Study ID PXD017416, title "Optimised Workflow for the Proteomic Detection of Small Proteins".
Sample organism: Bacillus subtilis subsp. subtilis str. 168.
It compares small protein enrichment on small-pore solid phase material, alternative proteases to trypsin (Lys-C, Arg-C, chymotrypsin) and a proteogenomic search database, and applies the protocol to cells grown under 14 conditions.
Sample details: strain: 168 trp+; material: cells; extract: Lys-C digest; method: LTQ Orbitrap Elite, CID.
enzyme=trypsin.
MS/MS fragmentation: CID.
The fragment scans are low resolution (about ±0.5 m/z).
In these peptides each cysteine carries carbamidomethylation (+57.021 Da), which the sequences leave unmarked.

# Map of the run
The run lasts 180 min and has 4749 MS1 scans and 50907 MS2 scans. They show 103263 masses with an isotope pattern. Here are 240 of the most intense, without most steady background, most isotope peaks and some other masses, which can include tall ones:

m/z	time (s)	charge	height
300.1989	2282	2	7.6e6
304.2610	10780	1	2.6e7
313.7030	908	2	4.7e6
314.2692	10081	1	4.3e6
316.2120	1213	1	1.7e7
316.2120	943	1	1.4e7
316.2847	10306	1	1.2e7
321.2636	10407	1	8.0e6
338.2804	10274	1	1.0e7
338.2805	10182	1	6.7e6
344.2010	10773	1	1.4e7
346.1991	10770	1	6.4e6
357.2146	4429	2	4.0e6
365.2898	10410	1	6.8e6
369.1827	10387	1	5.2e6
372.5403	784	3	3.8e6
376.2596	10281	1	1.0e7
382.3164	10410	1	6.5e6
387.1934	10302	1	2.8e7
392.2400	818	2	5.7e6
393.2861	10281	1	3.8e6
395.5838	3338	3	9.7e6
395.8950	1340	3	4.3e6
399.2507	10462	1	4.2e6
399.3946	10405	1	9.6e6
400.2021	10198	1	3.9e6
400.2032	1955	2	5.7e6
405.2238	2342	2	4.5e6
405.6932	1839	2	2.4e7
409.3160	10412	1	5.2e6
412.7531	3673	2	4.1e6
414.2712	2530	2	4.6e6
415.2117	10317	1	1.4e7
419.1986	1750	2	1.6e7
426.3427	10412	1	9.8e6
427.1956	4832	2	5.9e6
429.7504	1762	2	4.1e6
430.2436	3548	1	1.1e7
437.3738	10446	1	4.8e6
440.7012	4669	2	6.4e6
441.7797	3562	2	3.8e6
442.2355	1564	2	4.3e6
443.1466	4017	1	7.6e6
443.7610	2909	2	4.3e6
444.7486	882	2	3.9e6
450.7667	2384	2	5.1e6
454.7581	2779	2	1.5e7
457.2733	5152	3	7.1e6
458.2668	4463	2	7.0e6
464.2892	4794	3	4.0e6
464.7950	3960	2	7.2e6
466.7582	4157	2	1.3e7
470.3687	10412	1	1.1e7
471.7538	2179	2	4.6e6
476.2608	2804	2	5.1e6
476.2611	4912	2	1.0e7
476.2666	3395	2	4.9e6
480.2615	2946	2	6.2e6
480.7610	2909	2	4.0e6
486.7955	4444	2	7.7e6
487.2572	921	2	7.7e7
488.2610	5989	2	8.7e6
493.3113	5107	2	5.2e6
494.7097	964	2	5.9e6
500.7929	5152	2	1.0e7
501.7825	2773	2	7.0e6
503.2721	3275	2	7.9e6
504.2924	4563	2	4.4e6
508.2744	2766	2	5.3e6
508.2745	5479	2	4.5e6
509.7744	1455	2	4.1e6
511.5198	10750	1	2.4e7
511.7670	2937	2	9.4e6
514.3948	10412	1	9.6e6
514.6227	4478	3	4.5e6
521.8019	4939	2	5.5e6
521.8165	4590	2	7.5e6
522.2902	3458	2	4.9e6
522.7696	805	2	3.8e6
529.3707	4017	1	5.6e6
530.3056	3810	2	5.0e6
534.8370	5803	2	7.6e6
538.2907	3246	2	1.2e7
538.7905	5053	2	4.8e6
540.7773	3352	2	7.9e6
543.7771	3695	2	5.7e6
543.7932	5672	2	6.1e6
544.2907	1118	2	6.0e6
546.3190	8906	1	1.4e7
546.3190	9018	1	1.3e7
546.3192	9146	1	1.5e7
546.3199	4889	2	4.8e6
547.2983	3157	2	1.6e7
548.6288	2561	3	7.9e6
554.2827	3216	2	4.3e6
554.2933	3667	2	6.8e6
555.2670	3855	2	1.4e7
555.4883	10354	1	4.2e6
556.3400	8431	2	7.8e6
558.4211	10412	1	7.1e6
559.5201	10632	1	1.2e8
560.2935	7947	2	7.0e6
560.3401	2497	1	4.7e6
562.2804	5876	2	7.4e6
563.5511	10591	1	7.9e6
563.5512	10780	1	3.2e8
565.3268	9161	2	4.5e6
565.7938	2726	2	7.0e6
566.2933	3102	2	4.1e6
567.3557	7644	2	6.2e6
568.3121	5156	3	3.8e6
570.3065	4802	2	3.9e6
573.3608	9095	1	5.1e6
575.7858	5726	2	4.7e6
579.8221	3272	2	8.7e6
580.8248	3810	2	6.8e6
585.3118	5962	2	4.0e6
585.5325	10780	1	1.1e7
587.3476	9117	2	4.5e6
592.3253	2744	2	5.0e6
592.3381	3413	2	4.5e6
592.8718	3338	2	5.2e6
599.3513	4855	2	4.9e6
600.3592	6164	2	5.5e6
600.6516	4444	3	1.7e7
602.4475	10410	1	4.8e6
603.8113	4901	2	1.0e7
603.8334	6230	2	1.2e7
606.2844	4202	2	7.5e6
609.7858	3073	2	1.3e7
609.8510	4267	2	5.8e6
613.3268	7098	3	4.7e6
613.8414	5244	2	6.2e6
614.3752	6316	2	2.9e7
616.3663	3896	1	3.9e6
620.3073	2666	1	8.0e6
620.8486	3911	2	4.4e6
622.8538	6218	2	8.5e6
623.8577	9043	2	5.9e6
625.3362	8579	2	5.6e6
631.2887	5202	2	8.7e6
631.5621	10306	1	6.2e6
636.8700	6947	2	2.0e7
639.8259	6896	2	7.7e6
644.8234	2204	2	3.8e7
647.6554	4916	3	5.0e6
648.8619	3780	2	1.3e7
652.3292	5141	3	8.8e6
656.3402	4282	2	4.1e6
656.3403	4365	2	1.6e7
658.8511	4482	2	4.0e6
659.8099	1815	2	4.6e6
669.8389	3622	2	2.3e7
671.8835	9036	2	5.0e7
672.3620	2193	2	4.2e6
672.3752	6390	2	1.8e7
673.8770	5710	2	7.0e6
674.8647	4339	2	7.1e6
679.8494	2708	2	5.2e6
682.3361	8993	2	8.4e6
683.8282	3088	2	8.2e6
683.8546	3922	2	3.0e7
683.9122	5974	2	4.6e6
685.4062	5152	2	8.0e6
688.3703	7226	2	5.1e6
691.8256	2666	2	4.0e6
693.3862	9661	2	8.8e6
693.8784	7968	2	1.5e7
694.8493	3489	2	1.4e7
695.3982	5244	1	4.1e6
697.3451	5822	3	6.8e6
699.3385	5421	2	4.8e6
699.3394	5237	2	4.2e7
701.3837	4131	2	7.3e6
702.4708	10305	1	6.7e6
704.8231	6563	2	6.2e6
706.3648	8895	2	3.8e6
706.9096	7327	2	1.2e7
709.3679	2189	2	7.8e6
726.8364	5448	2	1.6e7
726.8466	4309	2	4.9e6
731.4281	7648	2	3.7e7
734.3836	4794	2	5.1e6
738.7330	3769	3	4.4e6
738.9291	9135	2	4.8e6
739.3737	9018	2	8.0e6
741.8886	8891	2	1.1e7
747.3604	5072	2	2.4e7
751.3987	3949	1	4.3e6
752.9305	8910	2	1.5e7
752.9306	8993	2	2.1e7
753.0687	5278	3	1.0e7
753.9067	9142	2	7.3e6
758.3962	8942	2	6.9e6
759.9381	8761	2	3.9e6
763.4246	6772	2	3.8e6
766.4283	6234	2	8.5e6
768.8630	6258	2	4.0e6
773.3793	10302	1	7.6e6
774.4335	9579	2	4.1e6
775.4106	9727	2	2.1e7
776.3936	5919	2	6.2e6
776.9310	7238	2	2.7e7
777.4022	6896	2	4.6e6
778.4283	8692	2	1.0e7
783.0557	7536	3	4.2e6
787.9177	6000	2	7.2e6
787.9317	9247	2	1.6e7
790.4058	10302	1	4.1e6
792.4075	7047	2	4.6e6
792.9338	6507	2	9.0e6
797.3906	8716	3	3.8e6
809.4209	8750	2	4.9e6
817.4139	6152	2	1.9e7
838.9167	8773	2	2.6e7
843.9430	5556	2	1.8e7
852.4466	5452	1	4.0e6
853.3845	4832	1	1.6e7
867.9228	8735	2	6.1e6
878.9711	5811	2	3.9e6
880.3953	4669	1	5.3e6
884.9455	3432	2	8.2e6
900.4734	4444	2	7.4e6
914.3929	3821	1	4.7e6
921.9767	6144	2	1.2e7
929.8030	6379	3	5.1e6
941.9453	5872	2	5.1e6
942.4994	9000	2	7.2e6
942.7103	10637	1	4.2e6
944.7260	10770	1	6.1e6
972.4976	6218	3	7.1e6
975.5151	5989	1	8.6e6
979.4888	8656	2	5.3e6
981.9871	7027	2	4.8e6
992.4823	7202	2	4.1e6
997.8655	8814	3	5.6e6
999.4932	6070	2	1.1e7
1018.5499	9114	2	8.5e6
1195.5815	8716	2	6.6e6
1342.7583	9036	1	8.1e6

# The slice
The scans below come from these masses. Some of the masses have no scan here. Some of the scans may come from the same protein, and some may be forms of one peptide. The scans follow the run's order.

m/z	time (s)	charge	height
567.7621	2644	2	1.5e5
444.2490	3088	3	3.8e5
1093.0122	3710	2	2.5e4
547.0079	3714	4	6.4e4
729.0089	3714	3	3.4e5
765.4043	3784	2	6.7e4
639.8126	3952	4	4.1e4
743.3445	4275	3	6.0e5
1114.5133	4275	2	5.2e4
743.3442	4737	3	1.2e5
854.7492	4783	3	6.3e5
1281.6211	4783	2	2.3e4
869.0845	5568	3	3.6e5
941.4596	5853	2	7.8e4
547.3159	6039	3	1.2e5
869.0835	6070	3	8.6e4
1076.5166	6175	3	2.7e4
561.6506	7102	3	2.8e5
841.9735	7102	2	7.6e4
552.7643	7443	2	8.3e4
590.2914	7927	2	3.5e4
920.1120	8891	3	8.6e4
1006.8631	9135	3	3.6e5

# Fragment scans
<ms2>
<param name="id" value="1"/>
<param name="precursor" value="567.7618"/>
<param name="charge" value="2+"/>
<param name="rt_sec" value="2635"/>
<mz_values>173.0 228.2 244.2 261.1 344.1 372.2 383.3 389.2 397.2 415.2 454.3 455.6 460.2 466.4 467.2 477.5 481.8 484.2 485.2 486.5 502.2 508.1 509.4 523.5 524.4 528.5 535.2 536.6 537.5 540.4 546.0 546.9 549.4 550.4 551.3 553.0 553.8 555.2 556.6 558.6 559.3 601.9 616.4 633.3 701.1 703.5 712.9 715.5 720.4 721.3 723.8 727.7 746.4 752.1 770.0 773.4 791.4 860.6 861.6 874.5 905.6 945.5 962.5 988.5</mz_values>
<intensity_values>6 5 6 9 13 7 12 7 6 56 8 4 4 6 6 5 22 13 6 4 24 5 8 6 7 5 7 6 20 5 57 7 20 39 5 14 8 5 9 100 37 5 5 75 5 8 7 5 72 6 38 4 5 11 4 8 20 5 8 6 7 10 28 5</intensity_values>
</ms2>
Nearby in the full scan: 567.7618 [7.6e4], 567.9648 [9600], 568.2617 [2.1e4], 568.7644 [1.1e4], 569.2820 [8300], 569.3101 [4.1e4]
Putative peptide: [Carbamyl]-EGNASPFQNK
Match confidence: 90%
Other contenders: none
Annotation:
- 558.6: p-H2O 2+
- 633.3: y(5)
- 720.4: y(6)
- 415.2: b(4)
- 962.5: y(9)
- 502.2: b(5)
- 481.8: y(9) 2+
- 791.4: y(7)
- 484.2: b(5)-H2O
- 344.1: b(3)
- 945.5: y(9)-NH3
- 261.1: y(2)
- 773.4: y(7)-H2O
- 389.2: y(3)
- 372.2: y(3)-NH3
- 721.3: y(6) isotope
- 244.2: y(2)-NH3
- 173.0: b(1)
- 397.2: b(4)-H2O
- 746.4: b(7)
- 988.5: b(9)

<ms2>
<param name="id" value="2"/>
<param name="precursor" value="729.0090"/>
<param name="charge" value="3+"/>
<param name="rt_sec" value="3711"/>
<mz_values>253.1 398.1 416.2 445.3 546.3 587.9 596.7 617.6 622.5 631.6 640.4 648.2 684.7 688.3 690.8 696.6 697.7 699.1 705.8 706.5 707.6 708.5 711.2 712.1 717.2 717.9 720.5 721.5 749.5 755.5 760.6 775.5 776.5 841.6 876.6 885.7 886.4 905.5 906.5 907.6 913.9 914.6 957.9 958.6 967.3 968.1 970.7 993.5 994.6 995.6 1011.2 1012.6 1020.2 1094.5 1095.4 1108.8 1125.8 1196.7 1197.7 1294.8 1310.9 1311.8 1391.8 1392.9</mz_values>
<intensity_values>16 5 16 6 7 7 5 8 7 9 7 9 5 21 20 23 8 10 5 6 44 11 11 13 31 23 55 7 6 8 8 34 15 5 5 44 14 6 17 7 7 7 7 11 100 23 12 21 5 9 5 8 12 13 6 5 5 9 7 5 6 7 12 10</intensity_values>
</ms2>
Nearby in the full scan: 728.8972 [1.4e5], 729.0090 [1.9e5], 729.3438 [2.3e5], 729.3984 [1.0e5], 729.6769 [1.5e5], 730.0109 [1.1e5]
Putative peptide: DHYSYKPAETSMSAEELVK
Match confidence: 99%
Other contenders: none
Annotation:
- 967.3: y(17) 2+
- 885.7: y(16) 2+
- 775.5: y(7)
- 696.6: y(13) 2+
- 993.5: y(9)
- 688.3: y(6)
- 690.8: y(18) 3+
- 906.5: y(8)
- 253.1: b(2)
- 416.2: b(3)
- 776.5: y(7) isotope
- 1094.5: y(10)
- 1391.8: y(13)
- 1020.2: b(18) 2+
- 970.7: b(17) 2+
- 1392.9: y(13) isotope
- 648.2: b(5)-H2O or y(12) 2+
- 760.6: y(14) 2+
- 913.9: b(16) 2+
- 546.3: b(9) 2+
- 640.4: b(11) 2+
- 587.9: b(10)-H2O 2+
- 907.6: y(8) isotope
- 1095.4: y(10) isotope
- 749.5: b(13) 2+
- 398.1: b(3)-H2O
- 705.8: b(12) 2+
- 994.6: y(9) isotope
- 596.7: b(10) 2+
- 876.6: y(16)-H2O 2+
- 1294.8: y(12)

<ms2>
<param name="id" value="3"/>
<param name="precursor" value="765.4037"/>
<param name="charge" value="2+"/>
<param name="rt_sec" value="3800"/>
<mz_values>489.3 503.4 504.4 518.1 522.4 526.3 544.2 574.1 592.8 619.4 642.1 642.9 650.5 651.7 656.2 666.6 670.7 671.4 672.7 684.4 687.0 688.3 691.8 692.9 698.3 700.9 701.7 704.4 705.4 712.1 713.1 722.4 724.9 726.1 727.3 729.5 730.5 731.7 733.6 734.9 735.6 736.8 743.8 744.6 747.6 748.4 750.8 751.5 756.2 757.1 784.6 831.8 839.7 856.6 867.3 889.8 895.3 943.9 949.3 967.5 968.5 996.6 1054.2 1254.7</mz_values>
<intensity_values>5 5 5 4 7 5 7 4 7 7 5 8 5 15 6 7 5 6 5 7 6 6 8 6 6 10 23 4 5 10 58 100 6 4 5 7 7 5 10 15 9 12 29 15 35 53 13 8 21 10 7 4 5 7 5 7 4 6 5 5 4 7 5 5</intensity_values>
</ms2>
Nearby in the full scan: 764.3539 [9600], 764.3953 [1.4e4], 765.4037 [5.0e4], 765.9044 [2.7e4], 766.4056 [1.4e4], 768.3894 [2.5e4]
Putative peptide: unassigned

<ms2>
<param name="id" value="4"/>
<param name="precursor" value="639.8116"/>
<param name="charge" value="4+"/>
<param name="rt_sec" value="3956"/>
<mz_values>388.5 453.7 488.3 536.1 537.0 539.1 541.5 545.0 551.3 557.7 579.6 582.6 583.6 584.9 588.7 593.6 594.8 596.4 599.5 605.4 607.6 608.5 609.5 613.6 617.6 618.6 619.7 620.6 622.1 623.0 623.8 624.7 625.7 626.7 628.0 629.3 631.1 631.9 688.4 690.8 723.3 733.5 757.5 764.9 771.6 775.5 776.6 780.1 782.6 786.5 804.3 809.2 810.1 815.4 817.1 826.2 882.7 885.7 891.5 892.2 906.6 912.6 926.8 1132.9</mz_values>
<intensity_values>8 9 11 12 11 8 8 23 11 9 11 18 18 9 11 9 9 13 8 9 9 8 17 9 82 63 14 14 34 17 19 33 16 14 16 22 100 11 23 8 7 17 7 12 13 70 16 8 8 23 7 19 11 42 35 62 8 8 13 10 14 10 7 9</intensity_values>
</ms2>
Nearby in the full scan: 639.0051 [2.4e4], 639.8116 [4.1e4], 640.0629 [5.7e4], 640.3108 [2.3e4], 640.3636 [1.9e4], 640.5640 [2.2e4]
Compared with scan 2, this peptide measures about 371.21 Da heavier. The peaks in common include scan 2's y(6), y(7), y(8) and y(16) 2+. Shifted by that mass, divided by the ion's charge: that scan's b(2) to 624.7 (b(5) here), b(10) 2+ to 782.6 (b(13) 2+ here), b(11) 2+ to 826.2 (b(14) 2+ here), b(12) 2+ to 891.5 (b(15) 2+ here).
Putative peptide: [Carbamyl]-ISKDHYSYKPAETSMSAEELVK
Match confidence: 60%
Other contenders: ISKDHYSYK[Carbamyl]PAETSMSAEELVK, 15%; ISK[Carbamyl]DHYSYKPAETSMSAEELVK, 10%; something else, 15%
Localization is not certain.
Annotation (first sequence):
- 617.6: y(5)
- 775.5: y(7)
- 826.2: b(14) 2+
- 817.1: b(14)-H2O 2+
- 624.7: b(5)
- 688.4: y(6)
- 583.6: b(9) 2+
- 776.6: y(7) isotope
- 625.7: b(5) isotope
- 906.6: y(8)
- 891.5: b(15) 2+
- 488.3: y(4)
- 599.5: y(5)-H2O
- 782.6: b(13) 2+
- 885.7: y(16) 2+
- 388.5: y(7) 2+
- 882.7: b(15)-H2O 2+
- 804.3: b(21) 3+
- 757.5: y(7)-H2O

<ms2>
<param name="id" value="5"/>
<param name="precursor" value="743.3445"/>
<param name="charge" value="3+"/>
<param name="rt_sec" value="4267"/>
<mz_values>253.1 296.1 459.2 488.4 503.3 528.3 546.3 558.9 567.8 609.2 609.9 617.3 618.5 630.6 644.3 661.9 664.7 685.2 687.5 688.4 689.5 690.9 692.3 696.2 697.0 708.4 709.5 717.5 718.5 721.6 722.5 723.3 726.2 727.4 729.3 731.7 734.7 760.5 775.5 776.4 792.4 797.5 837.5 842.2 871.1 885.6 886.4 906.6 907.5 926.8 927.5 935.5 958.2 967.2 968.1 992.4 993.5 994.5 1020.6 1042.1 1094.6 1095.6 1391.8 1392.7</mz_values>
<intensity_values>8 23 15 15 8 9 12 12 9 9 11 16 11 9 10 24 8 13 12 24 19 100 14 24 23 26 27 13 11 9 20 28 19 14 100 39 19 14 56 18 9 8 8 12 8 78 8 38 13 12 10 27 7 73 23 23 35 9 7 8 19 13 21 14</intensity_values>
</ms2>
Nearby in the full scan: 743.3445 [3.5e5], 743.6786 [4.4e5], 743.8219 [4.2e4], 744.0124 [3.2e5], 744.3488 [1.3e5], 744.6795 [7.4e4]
Against scan 2, the neutral mass is about 43.01 Da heavier. Shared peaks include scan 2's y(9), y(10), y(13), y(13) 2+, y(14) 2+, y(16) 2+, y(17) 2+ and y(18) 3+. Moved by the same mass, divided by the ion's charge: scan 2's b(2) to 296.1, b(3) to 459.2, b(9) 2+ to 567.8, b(16) 2+ to 935.5.
Putative peptide: [Carbamyl]-DHYSYKPAETSMSAEELVK
Match confidence: 85%
Other contenders: something else, 15%
Annotation:
- 690.9: y(18) 3+
- 885.6: y(16) 2+
- 967.2: y(17) 2+
- 775.5: y(7)
- 906.6: y(8)
- 993.5: y(9)
- 935.5: b(16) 2+
- 696.2: y(13) 2+
- 661.9: b(11) 2+ or b(17) 3+
- 688.4: y(6)
- 296.1: b(2)
- 1391.8: y(13)
- 1094.6: y(10)
- 776.4: y(7) isotope
- 617.3: y(5)
- 459.2: b(3)
- 488.4: y(4)
- 760.5: y(14) 2+
- 1392.7: y(13) isotope
- 907.5: y(8) isotope
- 1095.6: y(10) isotope
- 687.5: y(13)-H2O 2+
- 558.9: b(9)-H2O 2+
- 842.2: y(15) 2+
- 546.3: b(4)
- 528.3: b(4)-H2O
- 567.8: b(9) 2+
- 994.5: y(9) isotope
- 871.1: b(15) 2+
- 797.5: b(14)-H2O 2+
- 837.5: b(6)
- 503.3: b(8) 2+
- 958.2: y(17)-H2O 2+

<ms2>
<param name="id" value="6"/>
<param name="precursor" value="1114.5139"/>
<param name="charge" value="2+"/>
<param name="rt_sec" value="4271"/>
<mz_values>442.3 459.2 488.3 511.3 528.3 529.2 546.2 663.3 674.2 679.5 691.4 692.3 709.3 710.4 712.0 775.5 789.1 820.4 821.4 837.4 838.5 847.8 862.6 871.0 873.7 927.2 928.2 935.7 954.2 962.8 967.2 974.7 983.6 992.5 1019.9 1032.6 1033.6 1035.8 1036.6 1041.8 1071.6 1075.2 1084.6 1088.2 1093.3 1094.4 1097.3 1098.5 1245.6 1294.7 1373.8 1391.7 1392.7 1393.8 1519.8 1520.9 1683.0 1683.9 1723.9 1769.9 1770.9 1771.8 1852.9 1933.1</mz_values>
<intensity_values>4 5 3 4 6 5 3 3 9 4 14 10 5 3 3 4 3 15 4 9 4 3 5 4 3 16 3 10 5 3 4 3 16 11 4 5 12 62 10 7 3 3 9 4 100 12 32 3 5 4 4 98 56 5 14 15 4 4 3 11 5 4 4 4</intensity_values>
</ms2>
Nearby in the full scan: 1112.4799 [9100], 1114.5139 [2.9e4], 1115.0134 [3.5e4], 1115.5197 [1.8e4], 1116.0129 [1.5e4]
Same neutral mass as scan 5, in a different charge state and at about the same time. The peaks in common include scan 5's b(3), b(4), b(6), b(16) 2+, y(4), y(7), y(13) and y(17) 2+.
Putative peptide: [Carbamyl]-DHYSYKPAETSMSAEELVK
Match confidence: 90%
Other contenders: none
Annotation:
- 1391.7: y(13)
- 1035.8: y(18) 2+
- 1392.7: y(13) isotope
- 1520.9: y(14) isotope
- 820.4: b(6)-NH3
- 691.4: b(5)-H2O
- 1519.8: y(14)
- 1769.9: y(16)
- 935.7: b(16) 2+
- 837.4: b(6)
- 528.3: b(4)-H2O
- 459.2: b(3)
- 709.3: b(5)
- 1770.9: y(16) isotope
- 1683.0: y(15)
- 775.5: y(7)
- 838.5: b(6) isotope
- 967.2: y(17) 2+
- 1373.8: y(13)-H2O
- 821.4: b(6)-NH3 isotope
- 1294.7: y(12)
- 1683.9: y(15) isotope
- 488.3: y(4)
- 546.2: b(4)

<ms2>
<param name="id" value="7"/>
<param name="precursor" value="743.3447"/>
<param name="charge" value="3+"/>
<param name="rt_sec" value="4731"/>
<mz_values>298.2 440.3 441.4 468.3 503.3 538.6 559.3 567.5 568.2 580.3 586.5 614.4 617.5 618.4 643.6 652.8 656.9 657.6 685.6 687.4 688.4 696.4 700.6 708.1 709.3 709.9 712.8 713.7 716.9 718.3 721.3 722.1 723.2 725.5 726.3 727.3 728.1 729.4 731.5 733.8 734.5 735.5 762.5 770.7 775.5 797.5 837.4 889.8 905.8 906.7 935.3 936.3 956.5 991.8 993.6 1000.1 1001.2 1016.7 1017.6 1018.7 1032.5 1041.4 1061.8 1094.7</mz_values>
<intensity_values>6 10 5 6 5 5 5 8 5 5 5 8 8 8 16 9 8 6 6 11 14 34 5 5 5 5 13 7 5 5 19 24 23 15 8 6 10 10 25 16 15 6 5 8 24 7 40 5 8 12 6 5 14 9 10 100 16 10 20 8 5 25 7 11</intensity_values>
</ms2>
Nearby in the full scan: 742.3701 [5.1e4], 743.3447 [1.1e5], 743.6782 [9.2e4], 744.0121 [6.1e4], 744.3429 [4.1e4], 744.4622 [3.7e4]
The same precursor as scan 5, but 8 min later. Recurring here: scan 5's b(8) 2+, y(5), y(6), y(7), y(8), y(9), y(10) and y(13) 2+.
Putative peptide: [Carbamyl]-DHYSYKPAETSMSAEELVK
Match confidence: 85%
Other contenders: something else, 15%
Annotation:
- 837.4: b(6)
- 696.4: y(13) 2+
- 1041.4: b(18) 2+
- 775.5: y(7)
- 688.4: y(6)
- 906.7: y(8)
- 687.4: y(13)-H2O 2+
- 1094.7: y(10)
- 993.6: y(9)
- 652.8: b(11)-H2O 2+
- 617.5: y(5)
- 503.3: b(8) 2+
- 709.3: b(5)

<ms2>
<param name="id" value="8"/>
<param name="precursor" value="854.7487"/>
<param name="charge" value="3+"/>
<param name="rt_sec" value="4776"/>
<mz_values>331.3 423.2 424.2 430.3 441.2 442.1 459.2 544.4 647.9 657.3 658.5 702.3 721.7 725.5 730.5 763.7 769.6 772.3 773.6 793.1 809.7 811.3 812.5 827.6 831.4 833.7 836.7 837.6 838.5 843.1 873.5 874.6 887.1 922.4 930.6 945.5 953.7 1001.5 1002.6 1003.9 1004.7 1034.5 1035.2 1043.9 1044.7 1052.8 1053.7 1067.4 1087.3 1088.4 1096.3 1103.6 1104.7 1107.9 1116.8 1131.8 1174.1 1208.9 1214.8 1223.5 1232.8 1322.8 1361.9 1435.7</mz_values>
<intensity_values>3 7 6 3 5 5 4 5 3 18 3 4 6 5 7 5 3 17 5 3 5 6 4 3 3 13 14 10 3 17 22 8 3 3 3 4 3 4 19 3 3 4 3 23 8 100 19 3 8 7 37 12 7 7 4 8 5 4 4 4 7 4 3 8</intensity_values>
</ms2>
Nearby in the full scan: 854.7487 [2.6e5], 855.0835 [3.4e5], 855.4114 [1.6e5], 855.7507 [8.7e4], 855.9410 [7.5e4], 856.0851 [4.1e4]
Putative peptide: EGNASPFQNKQEETETDLNVLAK
Match confidence: 99%
Other contenders: none
Annotation:
- 1052.8: y(18) 2+
- 1096.3: y(19) 2+
- 1043.9: y(18)-H2O 2+ or y(18)-NH3 2+
- 873.5: y(8)
- 1002.6: y(9)
- 772.3: y(7)
- 836.7: b(15)-H2O 2+ or b(15)-NH3 2+
- 1103.6: y(10)
- 1131.8: y(20) 2+
- 874.6: y(8) isotope
- 1104.7: y(10) isotope
- 1232.8: y(11)
- 730.5: b(13) 2+
- 809.7: y(14) 2+
- 544.4: y(5)
- 441.2: b(5)-H2O
- 945.5: b(9)
- 1116.8: b(20) 2+
- 459.2: b(5)
- 953.7: b(17) 2+
- 331.3: y(3)
- 1361.9: y(12)
- 930.6: y(16) 2+
- 831.4: b(8)
- 430.3: y(4)

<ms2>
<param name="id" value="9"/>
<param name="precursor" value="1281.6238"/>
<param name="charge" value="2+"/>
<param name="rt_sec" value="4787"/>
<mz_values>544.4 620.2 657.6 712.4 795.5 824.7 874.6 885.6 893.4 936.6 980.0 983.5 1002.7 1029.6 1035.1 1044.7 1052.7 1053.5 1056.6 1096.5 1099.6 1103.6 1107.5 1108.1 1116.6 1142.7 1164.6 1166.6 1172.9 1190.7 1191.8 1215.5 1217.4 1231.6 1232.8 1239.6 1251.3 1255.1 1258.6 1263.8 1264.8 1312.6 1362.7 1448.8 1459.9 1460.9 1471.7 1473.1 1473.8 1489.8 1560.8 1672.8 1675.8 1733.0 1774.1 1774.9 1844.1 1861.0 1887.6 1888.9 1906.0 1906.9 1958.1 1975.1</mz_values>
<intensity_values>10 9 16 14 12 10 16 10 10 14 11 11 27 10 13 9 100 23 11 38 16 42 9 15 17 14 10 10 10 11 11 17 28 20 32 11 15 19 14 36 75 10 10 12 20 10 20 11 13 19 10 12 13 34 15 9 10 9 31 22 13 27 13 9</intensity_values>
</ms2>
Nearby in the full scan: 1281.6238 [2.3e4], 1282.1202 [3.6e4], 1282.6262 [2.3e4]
Same neutral mass as scan 8, at another charge and at about the same time. The peaks in common include scan 8's y(5), y(9), y(10), y(11), y(18) 2+ and y(19) 2+.
Putative peptide: EGNASPFQNKQEETETDLNVLAK
Match confidence: 99%
Other contenders: none
Annotation:
- 1052.7: y(18) 2+
- 1103.6: y(10)
- 1096.5: y(19) 2+
- 1232.8: y(11)
- 1217.4: y(22) 2+
- 1002.7: y(9)
- 1459.9: b(13)
- 1489.8: y(13)
- 657.6: y(6)
- 1906.0: b(17)
- 1672.8: b(15)-NH3
- 1056.6: b(10)-NH3
- 544.4: y(5)
- 1460.9: b(13) isotope
- 1560.8: b(14)
- 1312.6: b(12)-H2O

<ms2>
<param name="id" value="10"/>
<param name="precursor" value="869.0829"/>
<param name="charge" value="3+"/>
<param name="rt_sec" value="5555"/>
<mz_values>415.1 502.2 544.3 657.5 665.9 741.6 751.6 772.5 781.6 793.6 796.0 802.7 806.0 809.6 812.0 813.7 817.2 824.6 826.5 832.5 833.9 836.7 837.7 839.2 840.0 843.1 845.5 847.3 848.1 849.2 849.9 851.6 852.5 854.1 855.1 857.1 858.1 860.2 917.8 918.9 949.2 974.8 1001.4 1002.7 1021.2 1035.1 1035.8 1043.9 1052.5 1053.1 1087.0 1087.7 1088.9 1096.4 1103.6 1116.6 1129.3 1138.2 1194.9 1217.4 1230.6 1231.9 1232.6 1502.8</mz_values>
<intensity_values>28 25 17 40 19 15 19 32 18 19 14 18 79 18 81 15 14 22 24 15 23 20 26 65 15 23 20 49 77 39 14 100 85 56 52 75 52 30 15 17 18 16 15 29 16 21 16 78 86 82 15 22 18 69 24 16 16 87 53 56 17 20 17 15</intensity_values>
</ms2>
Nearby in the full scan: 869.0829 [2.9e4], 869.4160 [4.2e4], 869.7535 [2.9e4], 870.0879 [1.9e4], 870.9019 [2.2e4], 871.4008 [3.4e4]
Compared with scan 9, the neutral mass is about 42.99 Da heavier. Recurring here: scan 9's y(5), y(6), y(9), y(10), y(18) 2+, y(19) 2+ and y(22) 2+. Moved by the same mass: that scan's b(13) to 1502.8.
Putative peptide: [Carbamyl]-EGNASPFQNKQEETETDLNVLAK
Match confidence: 70%
Other contenders: something else, 30%
Annotation:
- 1138.2: b(20) 2+
- 1052.5: y(18) 2+
- 812.0: y(22) 3+
- 1096.4: y(19) 2+
- 1217.4: y(22) 2+
- 1194.9: b(21) 2+
- 657.5: y(6)
- 772.5: y(7)
- 1002.7: y(9)
- 415.1: b(4)
- 502.2: b(5)
- 1103.6: y(10)
- 793.6: b(14)-H2O 2+
- 809.6: y(14) 2+
- 802.7: b(14) 2+
- 1230.6: b(22) 2+
- 544.3: y(5)
- 974.8: b(17) 2+
- 1116.6: b(10)
- 917.8: b(16) 2+
- 1502.8: b(13)

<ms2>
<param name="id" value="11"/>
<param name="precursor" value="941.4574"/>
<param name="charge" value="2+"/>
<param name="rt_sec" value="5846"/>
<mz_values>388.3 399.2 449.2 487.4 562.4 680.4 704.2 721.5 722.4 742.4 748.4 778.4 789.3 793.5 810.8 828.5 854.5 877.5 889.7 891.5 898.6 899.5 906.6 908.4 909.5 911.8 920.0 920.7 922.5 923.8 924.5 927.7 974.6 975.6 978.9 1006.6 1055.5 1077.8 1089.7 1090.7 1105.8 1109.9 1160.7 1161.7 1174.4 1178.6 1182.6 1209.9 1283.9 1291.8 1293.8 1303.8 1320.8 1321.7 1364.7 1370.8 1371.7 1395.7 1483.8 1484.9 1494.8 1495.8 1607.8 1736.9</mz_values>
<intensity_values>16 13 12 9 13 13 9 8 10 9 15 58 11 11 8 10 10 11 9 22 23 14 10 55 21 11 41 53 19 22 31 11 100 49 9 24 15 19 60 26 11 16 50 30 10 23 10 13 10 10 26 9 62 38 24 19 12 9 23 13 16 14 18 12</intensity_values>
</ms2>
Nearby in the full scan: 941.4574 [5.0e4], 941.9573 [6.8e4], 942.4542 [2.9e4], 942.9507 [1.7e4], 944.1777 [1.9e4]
Putative peptide: VIDAYCADPENFVIQK
Match confidence: 99%
Other contenders: none
Annotation:
- 974.6: y(8)
- 1320.8: y(11)
- 1089.7: y(9)
- 908.4: b(8)
- 1160.7: y(10)
- 975.6: y(8) isotope
- 1321.7: y(11) isotope
- 1161.7: y(10) isotope
- 1090.7: y(9) isotope
- 1483.8: y(12)
- 909.5: b(8) isotope
- 1607.8: b(14)
- 388.3: y(3)
- 1494.8: b(13)
- 1495.8: b(13) isotope
- 399.2: b(4)
- 1484.9: y(12) isotope
- 562.4: b(5)
- 793.5: b(7)
- 877.5: y(7)
- 722.4: b(6)
- 1395.7: b(12)
- 742.4: y(12) 2+
- 487.4: y(4)

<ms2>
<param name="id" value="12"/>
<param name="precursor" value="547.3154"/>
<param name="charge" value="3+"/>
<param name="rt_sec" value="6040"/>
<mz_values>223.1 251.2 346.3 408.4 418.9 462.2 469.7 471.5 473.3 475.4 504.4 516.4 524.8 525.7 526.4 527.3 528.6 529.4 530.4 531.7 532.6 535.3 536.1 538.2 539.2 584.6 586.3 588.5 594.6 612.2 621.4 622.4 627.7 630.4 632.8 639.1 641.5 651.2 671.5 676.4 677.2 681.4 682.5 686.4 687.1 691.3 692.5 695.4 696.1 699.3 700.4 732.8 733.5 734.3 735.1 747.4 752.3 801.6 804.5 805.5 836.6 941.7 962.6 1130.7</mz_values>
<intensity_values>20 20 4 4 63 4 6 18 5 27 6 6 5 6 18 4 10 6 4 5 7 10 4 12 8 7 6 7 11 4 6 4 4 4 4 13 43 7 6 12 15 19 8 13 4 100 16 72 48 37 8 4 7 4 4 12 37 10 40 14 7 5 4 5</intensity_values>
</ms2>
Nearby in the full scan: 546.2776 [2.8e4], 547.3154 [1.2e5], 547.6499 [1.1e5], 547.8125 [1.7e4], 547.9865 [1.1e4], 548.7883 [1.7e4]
Putative peptide: HILTSFHLFANVIK
Match confidence: 99%
Other contenders: none
Annotation:
- 691.3: y(6)
- 695.4: y(12) 2+
- 418.9: b(7) 2+
- 641.5: b(11) 2+
- 804.5: y(7)
- 752.3: y(13) 2+
- 699.3: b(6)
- 475.4: b(8) 2+
- 223.1: a(2)
- 251.2: b(2)
- 681.4: b(6)-H2O
- 471.5: y(8) 2+
- 526.4: y(5)-H2O
- 692.5: y(6) isotope
- 805.5: y(7) isotope
- 686.4: y(12)-H2O 2+
- 639.1: y(11) 2+
- 747.4: b(13) 2+
- 700.4: b(6) isotope
- 682.5: b(6)-H2O isotope
- 836.6: b(7)
- 588.5: y(10) 2+
- 941.7: y(8)
- 473.3: y(4)

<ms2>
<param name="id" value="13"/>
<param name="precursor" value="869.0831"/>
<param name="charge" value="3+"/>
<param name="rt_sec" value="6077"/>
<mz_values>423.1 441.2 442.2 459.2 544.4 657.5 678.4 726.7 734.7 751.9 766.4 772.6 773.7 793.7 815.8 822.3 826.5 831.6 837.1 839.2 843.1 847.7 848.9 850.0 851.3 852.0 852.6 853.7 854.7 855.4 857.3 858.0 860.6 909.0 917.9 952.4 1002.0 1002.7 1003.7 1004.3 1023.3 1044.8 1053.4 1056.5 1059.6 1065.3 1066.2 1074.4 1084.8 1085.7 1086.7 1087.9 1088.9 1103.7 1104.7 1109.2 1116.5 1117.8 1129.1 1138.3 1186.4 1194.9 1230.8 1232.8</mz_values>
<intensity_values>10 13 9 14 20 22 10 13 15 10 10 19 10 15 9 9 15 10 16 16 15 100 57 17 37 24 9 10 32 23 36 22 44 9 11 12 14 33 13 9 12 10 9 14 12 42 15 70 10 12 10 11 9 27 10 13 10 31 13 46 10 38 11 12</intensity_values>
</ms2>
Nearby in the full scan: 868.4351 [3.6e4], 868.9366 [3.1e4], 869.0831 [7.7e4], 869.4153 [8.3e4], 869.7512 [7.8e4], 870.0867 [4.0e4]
Relative to scan 9, this peptide measures about 42.99 Da heavier. The peaks in common include scan 9's y(5), y(6), y(9), y(10) and y(11). Shifted by that mass, divided by the ion's charge: scan 9's y(18) 2+ to 1074.4, y(19) 2+ to 1117.8.
Putative peptide: EGNASPFQNK[Carbamyl]QEETETDLNVLAK
Match confidence: 75%
Other contenders: something else, 25%
Annotation:
- 1074.4: y(18) 2+
- 1138.3: b(20) 2+
- 1065.3: y(18)-H2O 2+
- 1194.9: b(21) 2+
- 1002.7: y(9)
- 1117.8: y(19) 2+
- 1103.7: y(10)
- 657.5: y(6)
- 544.4: y(5)
- 772.6: y(7)
- 459.2: b(5)
- 441.2: b(5)-H2O
- 1003.7: y(9) isotope
- 1129.1: b(20)-H2O 2+
- 952.4: y(16) 2+
- 1232.8: y(11)
- 773.7: y(7) isotope
- 1116.5: b(10)
- 751.9: b(13) 2+
- 1104.7: y(10) isotope

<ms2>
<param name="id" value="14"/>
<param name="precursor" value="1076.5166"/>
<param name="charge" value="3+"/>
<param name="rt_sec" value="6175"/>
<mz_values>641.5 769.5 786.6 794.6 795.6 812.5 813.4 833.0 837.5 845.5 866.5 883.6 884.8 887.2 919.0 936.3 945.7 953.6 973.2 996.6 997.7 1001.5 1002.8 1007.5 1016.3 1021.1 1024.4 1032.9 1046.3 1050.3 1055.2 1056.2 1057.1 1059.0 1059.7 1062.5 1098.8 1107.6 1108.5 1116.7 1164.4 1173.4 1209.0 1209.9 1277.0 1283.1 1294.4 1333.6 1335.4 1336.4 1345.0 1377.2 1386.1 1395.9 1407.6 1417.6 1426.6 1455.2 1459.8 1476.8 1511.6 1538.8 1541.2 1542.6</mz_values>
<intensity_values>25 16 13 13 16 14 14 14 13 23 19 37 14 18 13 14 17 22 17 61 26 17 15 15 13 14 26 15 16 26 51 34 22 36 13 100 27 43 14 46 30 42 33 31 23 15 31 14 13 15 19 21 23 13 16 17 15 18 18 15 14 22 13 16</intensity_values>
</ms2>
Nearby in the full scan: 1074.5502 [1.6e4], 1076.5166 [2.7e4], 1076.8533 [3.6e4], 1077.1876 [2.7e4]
Compared with scan 8, this peptide measures about 665.30 Da heavier. Recurring here: scan 8's b(17) 2+ and b(20) 2+. Shifted by that mass: scan 8's y(3) to 996.6 (y(8) here), y(8) to 1538.8 (y(13) here).
Putative peptide: EGNASPFQNKQEETETDLNVLAK[Carbamyl]TYTEK
Match confidence: 90%
Other contenders: none
Annotation:
- 996.6: y(8)
- 1116.7: b(20) 2+
- 1107.6: b(20)-H2O 2+
- 1173.4: b(21) 2+
- 883.6: y(7)
- 1209.0: b(22) 2+
- 1294.4: b(23) 2+
- 997.7: y(8) isotope
- 641.5: y(5)
- 845.5: b(15) 2+
- 953.6: b(17) 2+
- 1538.8: y(13)
- 866.5: y(7)-NH3
- 1345.0: b(24) 2+
- 887.2: b(16)-H2O 2+
- 1459.8: b(13)
- 1476.8: b(26) 2+
- 1426.6: b(25) 2+
- 813.4: b(8)-H2O
- 812.5: y(6)

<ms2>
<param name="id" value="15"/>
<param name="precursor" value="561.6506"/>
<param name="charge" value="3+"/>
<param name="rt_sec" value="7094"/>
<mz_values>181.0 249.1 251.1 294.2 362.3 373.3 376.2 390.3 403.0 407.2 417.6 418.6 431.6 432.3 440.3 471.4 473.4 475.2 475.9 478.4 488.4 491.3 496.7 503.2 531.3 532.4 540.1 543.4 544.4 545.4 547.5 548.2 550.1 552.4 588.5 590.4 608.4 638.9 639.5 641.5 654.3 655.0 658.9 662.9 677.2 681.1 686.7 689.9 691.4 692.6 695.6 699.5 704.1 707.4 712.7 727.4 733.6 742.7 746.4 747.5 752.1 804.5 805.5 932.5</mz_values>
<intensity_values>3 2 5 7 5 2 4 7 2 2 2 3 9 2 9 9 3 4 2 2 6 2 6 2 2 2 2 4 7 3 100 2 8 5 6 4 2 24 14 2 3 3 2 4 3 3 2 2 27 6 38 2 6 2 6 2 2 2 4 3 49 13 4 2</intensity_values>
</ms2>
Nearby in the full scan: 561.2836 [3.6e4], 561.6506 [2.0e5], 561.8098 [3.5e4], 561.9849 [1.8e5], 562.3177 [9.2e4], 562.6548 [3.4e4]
Relative to scan 12, the neutral mass is about 43.01 Da heavier. Recurring here: that scan's y(4), y(6), y(7), y(8) 2+, y(10) 2+, y(11) 2+, y(12) 2+ and y(13) 2+. Moved by the same mass, divided by the ion's charge: that scan's b(2) to 294.2, b(7) 2+ to 440.3, b(11) 2+ to 662.9.
Putative peptide: [Carbamyl]-HILTSFHLFANVIK
Match confidence: 85%
Other contenders: something else, 15%
Annotation:
- 752.1: y(13) 2+
- 695.6: y(12) 2+
- 691.4: y(6)
- 638.9: y(11) 2+
- 804.5: y(7)
- 440.3: b(7) 2+
- 431.6: b(7)-H2O 2+ or b(7)-NH3 2+
- 471.4: y(8) 2+
- 544.4: y(5)
- 294.2: b(2)
- 588.5: y(10) 2+
- 692.6: y(6) isotope
- 662.9: b(11) 2+
- 805.5: y(7) isotope
- 181.0: b(1)
- 473.4: y(4)
- 545.4: y(5) isotope
- 407.2: b(3)

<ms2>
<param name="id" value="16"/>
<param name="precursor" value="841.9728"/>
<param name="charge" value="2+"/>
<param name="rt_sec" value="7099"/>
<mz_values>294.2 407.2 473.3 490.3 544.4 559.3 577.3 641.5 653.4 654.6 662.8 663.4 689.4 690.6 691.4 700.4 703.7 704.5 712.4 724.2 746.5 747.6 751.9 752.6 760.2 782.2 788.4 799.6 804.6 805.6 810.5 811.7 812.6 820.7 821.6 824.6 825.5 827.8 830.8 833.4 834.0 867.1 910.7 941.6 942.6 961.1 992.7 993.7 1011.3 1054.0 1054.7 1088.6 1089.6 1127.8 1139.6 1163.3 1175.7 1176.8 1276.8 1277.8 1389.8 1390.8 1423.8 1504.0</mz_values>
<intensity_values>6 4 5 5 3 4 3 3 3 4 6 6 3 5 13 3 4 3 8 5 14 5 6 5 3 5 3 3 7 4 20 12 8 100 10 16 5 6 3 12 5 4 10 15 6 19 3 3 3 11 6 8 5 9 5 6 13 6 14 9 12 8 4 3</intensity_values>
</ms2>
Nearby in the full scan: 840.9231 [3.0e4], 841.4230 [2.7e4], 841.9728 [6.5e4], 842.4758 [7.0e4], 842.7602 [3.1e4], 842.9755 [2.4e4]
Same neutral mass as scan 15, in a different charge state and at about the same time. The peaks in common include that scan's b(2), b(3), y(4), y(5), y(6) and y(7).
Putative peptide: [Carbamyl]-HILTSFHLFANVIK
Match confidence: 85%
Other contenders: something else, 15%
Annotation:
- 941.6: y(8)
- 1276.8: y(11)
- 691.4: y(6)
- 1175.7: y(10)
- 1389.8: y(12)
- 1277.8: y(11) isotope
- 1088.6: y(9)
- 1390.8: y(12) isotope
- 804.6: y(7)
- 1176.8: y(10) isotope
- 294.2: b(2)
- 942.6: y(8) isotope
- 473.3: y(4)
- 1139.6: b(9)
- 490.3: b(4)-H2O
- 1089.6: y(9) isotope
- 407.2: b(3)
- 805.6: y(7) isotope
- 1423.8: b(12)
- 544.4: y(5)
- 992.7: b(8)
- 577.3: b(5)-H2O

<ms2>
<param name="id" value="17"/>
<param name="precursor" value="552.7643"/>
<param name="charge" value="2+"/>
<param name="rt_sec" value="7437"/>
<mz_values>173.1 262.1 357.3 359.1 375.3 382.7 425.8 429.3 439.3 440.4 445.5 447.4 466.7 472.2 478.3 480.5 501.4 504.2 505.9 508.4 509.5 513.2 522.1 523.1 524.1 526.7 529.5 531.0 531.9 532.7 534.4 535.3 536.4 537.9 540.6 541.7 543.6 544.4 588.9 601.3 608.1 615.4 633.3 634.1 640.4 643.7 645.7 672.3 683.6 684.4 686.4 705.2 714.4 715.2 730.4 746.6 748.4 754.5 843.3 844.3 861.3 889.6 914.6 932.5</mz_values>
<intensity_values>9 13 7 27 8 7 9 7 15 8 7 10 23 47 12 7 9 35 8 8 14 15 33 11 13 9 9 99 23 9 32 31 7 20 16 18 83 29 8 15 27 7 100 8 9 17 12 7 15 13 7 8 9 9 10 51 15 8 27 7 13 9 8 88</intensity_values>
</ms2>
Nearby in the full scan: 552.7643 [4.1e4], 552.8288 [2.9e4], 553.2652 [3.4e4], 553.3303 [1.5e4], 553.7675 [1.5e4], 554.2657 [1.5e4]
Putative peptide: [Carbamyl]-EWLEELDK
Match confidence: 90%
Other contenders: none
Annotation:
- 633.3: y(5)
- 932.5: y(7)
- 543.6: p-H2O 2+
- 746.6: y(6)
- 472.2: b(3)
- 504.2: y(4)
- 359.1: b(2)
- 843.3: b(6)
- 466.7: y(7) 2+
- 601.3: b(4)
- 262.1: y(2)
- 730.4: b(5)
- 173.1: b(1)
- 375.3: y(3)
- 634.1: y(5) isotope
- 844.3: b(6) isotope
- 615.4: y(5)-H2O
- 357.3: y(3)-H2O

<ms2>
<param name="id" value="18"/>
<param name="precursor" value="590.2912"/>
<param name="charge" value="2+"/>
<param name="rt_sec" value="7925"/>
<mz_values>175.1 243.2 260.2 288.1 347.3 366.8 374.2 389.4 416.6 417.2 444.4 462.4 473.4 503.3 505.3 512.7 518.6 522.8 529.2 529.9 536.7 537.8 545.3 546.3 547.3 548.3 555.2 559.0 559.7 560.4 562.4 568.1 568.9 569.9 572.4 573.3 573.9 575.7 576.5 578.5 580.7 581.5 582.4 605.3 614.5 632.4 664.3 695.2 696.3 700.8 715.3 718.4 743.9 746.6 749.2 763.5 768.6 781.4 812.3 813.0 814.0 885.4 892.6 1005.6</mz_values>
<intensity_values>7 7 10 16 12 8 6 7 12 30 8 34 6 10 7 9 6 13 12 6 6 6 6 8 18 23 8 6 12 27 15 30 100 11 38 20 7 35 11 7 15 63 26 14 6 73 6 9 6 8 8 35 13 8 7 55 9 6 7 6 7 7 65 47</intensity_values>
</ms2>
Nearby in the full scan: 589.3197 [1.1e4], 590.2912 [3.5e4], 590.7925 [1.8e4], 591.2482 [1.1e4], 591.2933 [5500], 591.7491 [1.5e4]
Putative peptide: [Carbamyl]-MIEMGIDSLK
Match confidence: 90%
Other contenders: none
Annotation:
- 632.4: y(6)
- 892.6: y(8)
- 581.5: p-H2O 2+
- 763.5: y(7)
- 1005.6: y(9)
- 718.4: b(6)
- 462.4: y(4)
- 417.2: b(3)
- 548.3: b(4)
- 288.1: b(2)
- 605.3: b(5)
- 347.3: y(3)
- 503.3: y(9) 2+
- 260.2: a(2) or y(2)
- 444.4: y(4)-H2O
- 175.1: b(1)
- 389.4: a(3)
- 243.2: y(2)-NH3
- 614.5: y(6)-H2O

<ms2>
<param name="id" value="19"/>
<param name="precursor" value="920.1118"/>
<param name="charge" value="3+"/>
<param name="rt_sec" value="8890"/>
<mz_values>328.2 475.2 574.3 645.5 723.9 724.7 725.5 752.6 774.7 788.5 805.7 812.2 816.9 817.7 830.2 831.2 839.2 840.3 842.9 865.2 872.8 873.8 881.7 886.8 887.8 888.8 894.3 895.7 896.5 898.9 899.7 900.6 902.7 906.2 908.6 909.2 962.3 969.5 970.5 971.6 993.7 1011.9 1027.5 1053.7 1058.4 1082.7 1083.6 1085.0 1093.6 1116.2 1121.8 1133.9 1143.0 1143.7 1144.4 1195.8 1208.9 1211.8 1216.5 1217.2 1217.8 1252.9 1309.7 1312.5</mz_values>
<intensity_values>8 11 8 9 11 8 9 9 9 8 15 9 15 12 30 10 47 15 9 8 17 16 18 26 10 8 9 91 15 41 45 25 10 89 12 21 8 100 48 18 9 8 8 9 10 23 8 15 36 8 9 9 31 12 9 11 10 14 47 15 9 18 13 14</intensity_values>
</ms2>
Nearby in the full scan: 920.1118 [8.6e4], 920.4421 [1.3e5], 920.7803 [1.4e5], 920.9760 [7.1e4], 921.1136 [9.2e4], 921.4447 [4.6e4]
Putative peptide: [Carbamyl]-GNLFVYVREMGHTELPFYQQRM
Match confidence: 80%
Other contenders: something else, 20%
Annotation:
- 969.5: y(7)
- 895.7: b(15) 2+
- 970.5: y(7) isotope
- 839.2: b(14) 2+
- 1216.5: y(19) 2+
- 1143.0: y(18) 2+
- 830.2: b(14)-H2O 2+
- 1082.7: y(8)
- 1252.9: b(10)
- 1211.8: y(9)
- 1309.7: b(11)
- 475.2: b(4)
- 725.5: y(5) or y(11) 2+
- 774.7: b(13) 2+
- 1121.8: b(9)
- 962.3: y(15) 2+
- 1011.9: y(16) 2+
- 328.2: b(3)
- 1083.6: y(8) isotope

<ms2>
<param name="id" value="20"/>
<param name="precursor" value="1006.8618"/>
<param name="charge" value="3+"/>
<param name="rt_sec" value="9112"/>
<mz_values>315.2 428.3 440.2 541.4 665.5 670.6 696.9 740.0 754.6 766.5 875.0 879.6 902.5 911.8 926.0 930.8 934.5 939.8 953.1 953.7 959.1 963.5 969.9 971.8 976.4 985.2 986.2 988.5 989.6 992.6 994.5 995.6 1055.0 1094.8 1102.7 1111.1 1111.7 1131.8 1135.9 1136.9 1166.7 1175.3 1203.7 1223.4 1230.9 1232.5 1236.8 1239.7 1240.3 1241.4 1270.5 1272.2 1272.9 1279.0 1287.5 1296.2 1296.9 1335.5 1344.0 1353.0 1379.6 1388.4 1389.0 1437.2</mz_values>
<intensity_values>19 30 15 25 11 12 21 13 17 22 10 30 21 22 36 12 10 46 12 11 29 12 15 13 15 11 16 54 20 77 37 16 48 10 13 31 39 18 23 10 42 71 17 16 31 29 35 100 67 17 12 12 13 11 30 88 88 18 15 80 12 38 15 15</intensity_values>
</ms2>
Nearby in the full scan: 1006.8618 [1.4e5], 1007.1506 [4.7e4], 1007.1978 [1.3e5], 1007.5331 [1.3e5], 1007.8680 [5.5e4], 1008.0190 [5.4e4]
Putative peptide: [Carbamyl]-TVAILEQLTEEQLDREIDLTSAFGRK
Match confidence: 85%
Other contenders: something else, 15%
Annotation:
- 1239.7: y(21) 2+
- 1296.2: y(22) 2+
- 1353.0: y(23) 2+
- 1175.3: y(20) 2+
- 1055.0: y(18) 2+
- 939.8: y(16) 2+
- 1388.4: y(24) 2+
- 994.5: y(9)
- 926.0: y(24) 3+
- 1236.8: y(11)
- 1111.1: y(19) 2+
- 879.6: y(8)
- 428.3: b(4)
- 959.1: y(25) 3+
- 541.4: b(5)
- 766.5: y(7)
- 696.9: y(12) 2+
- 315.2: b(3)
- 754.6: y(13) 2+
- 995.6: y(9) isotope
- 1270.5: b(11)
- 665.5: y(6)
- 875.0: y(15) 2+

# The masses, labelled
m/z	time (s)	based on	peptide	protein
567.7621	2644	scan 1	[Carbamyl]-EGNASPFQNK	yjoA
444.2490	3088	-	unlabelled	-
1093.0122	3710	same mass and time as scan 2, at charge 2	DHYSYKPAETSMSAEELVK	yjoA
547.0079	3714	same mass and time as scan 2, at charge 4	DHYSYKPAETSMSAEELVK	yjoA
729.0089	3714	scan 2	DHYSYKPAETSMSAEELVK	yjoA
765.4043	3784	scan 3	unlabelled	-
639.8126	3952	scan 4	[Carbamyl]-ISKDHYSYKPAETSMSAEELVK (uncertain)	yjoA, if the peptide is right
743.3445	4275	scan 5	[Carbamyl]-DHYSYKPAETSMSAEELVK	yjoA
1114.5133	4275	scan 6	[Carbamyl]-DHYSYKPAETSMSAEELVK	yjoA
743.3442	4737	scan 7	[Carbamyl]-DHYSYKPAETSMSAEELVK	yjoA
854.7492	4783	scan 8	EGNASPFQNKQEETETDLNVLAK	yjoA
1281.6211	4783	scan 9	EGNASPFQNKQEETETDLNVLAK	yjoA
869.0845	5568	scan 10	[Carbamyl]-EGNASPFQNKQEETETDLNVLAK (uncertain)	yjoA, if the peptide is right
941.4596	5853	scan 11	VIDAYCADPENFVIQK	trhP1
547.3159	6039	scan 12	HILTSFHLFANVIK	yjoA
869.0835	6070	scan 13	EGNASPFQNK[Carbamyl]QEETETDLNVLAK (uncertain)	yjoA, if the peptide is right
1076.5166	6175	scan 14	EGNASPFQNKQEETETDLNVLAK[Carbamyl]TYTEK	yjoA
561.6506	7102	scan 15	[Carbamyl]-HILTSFHLFANVIK	yjoA
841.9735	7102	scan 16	[Carbamyl]-HILTSFHLFANVIK	yjoA
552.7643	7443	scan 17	[Carbamyl]-EWLEELDK	trhP1
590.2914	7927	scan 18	[Carbamyl]-MIEMGIDSLK	trhP1
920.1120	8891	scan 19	[Carbamyl]-GNLFVYVREMGHTELPFYQQRM (uncertain)	yjoA, if the peptide is right
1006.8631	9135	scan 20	[Carbamyl]-TVAILEQLTEEQLDREIDLTSAFGRK	yjoA

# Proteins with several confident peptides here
- Scans 1, 2, 5, 6, 7, 8, 9, 12, 14, 15, 16 and 20: 6 peptides of Uncharacterized protein YjoA (yjoA, O34334). These scans cover residues 28-114 of its 154 residues. Scans 4, 10, 13 and 19 may belong here too.
- Scans 11, 17 and 18: 3 peptides of tRNA hydroxylation protein P1 (trhP1, O32034). These scans cover residues 255-264 and 285-308 of its 422 residues.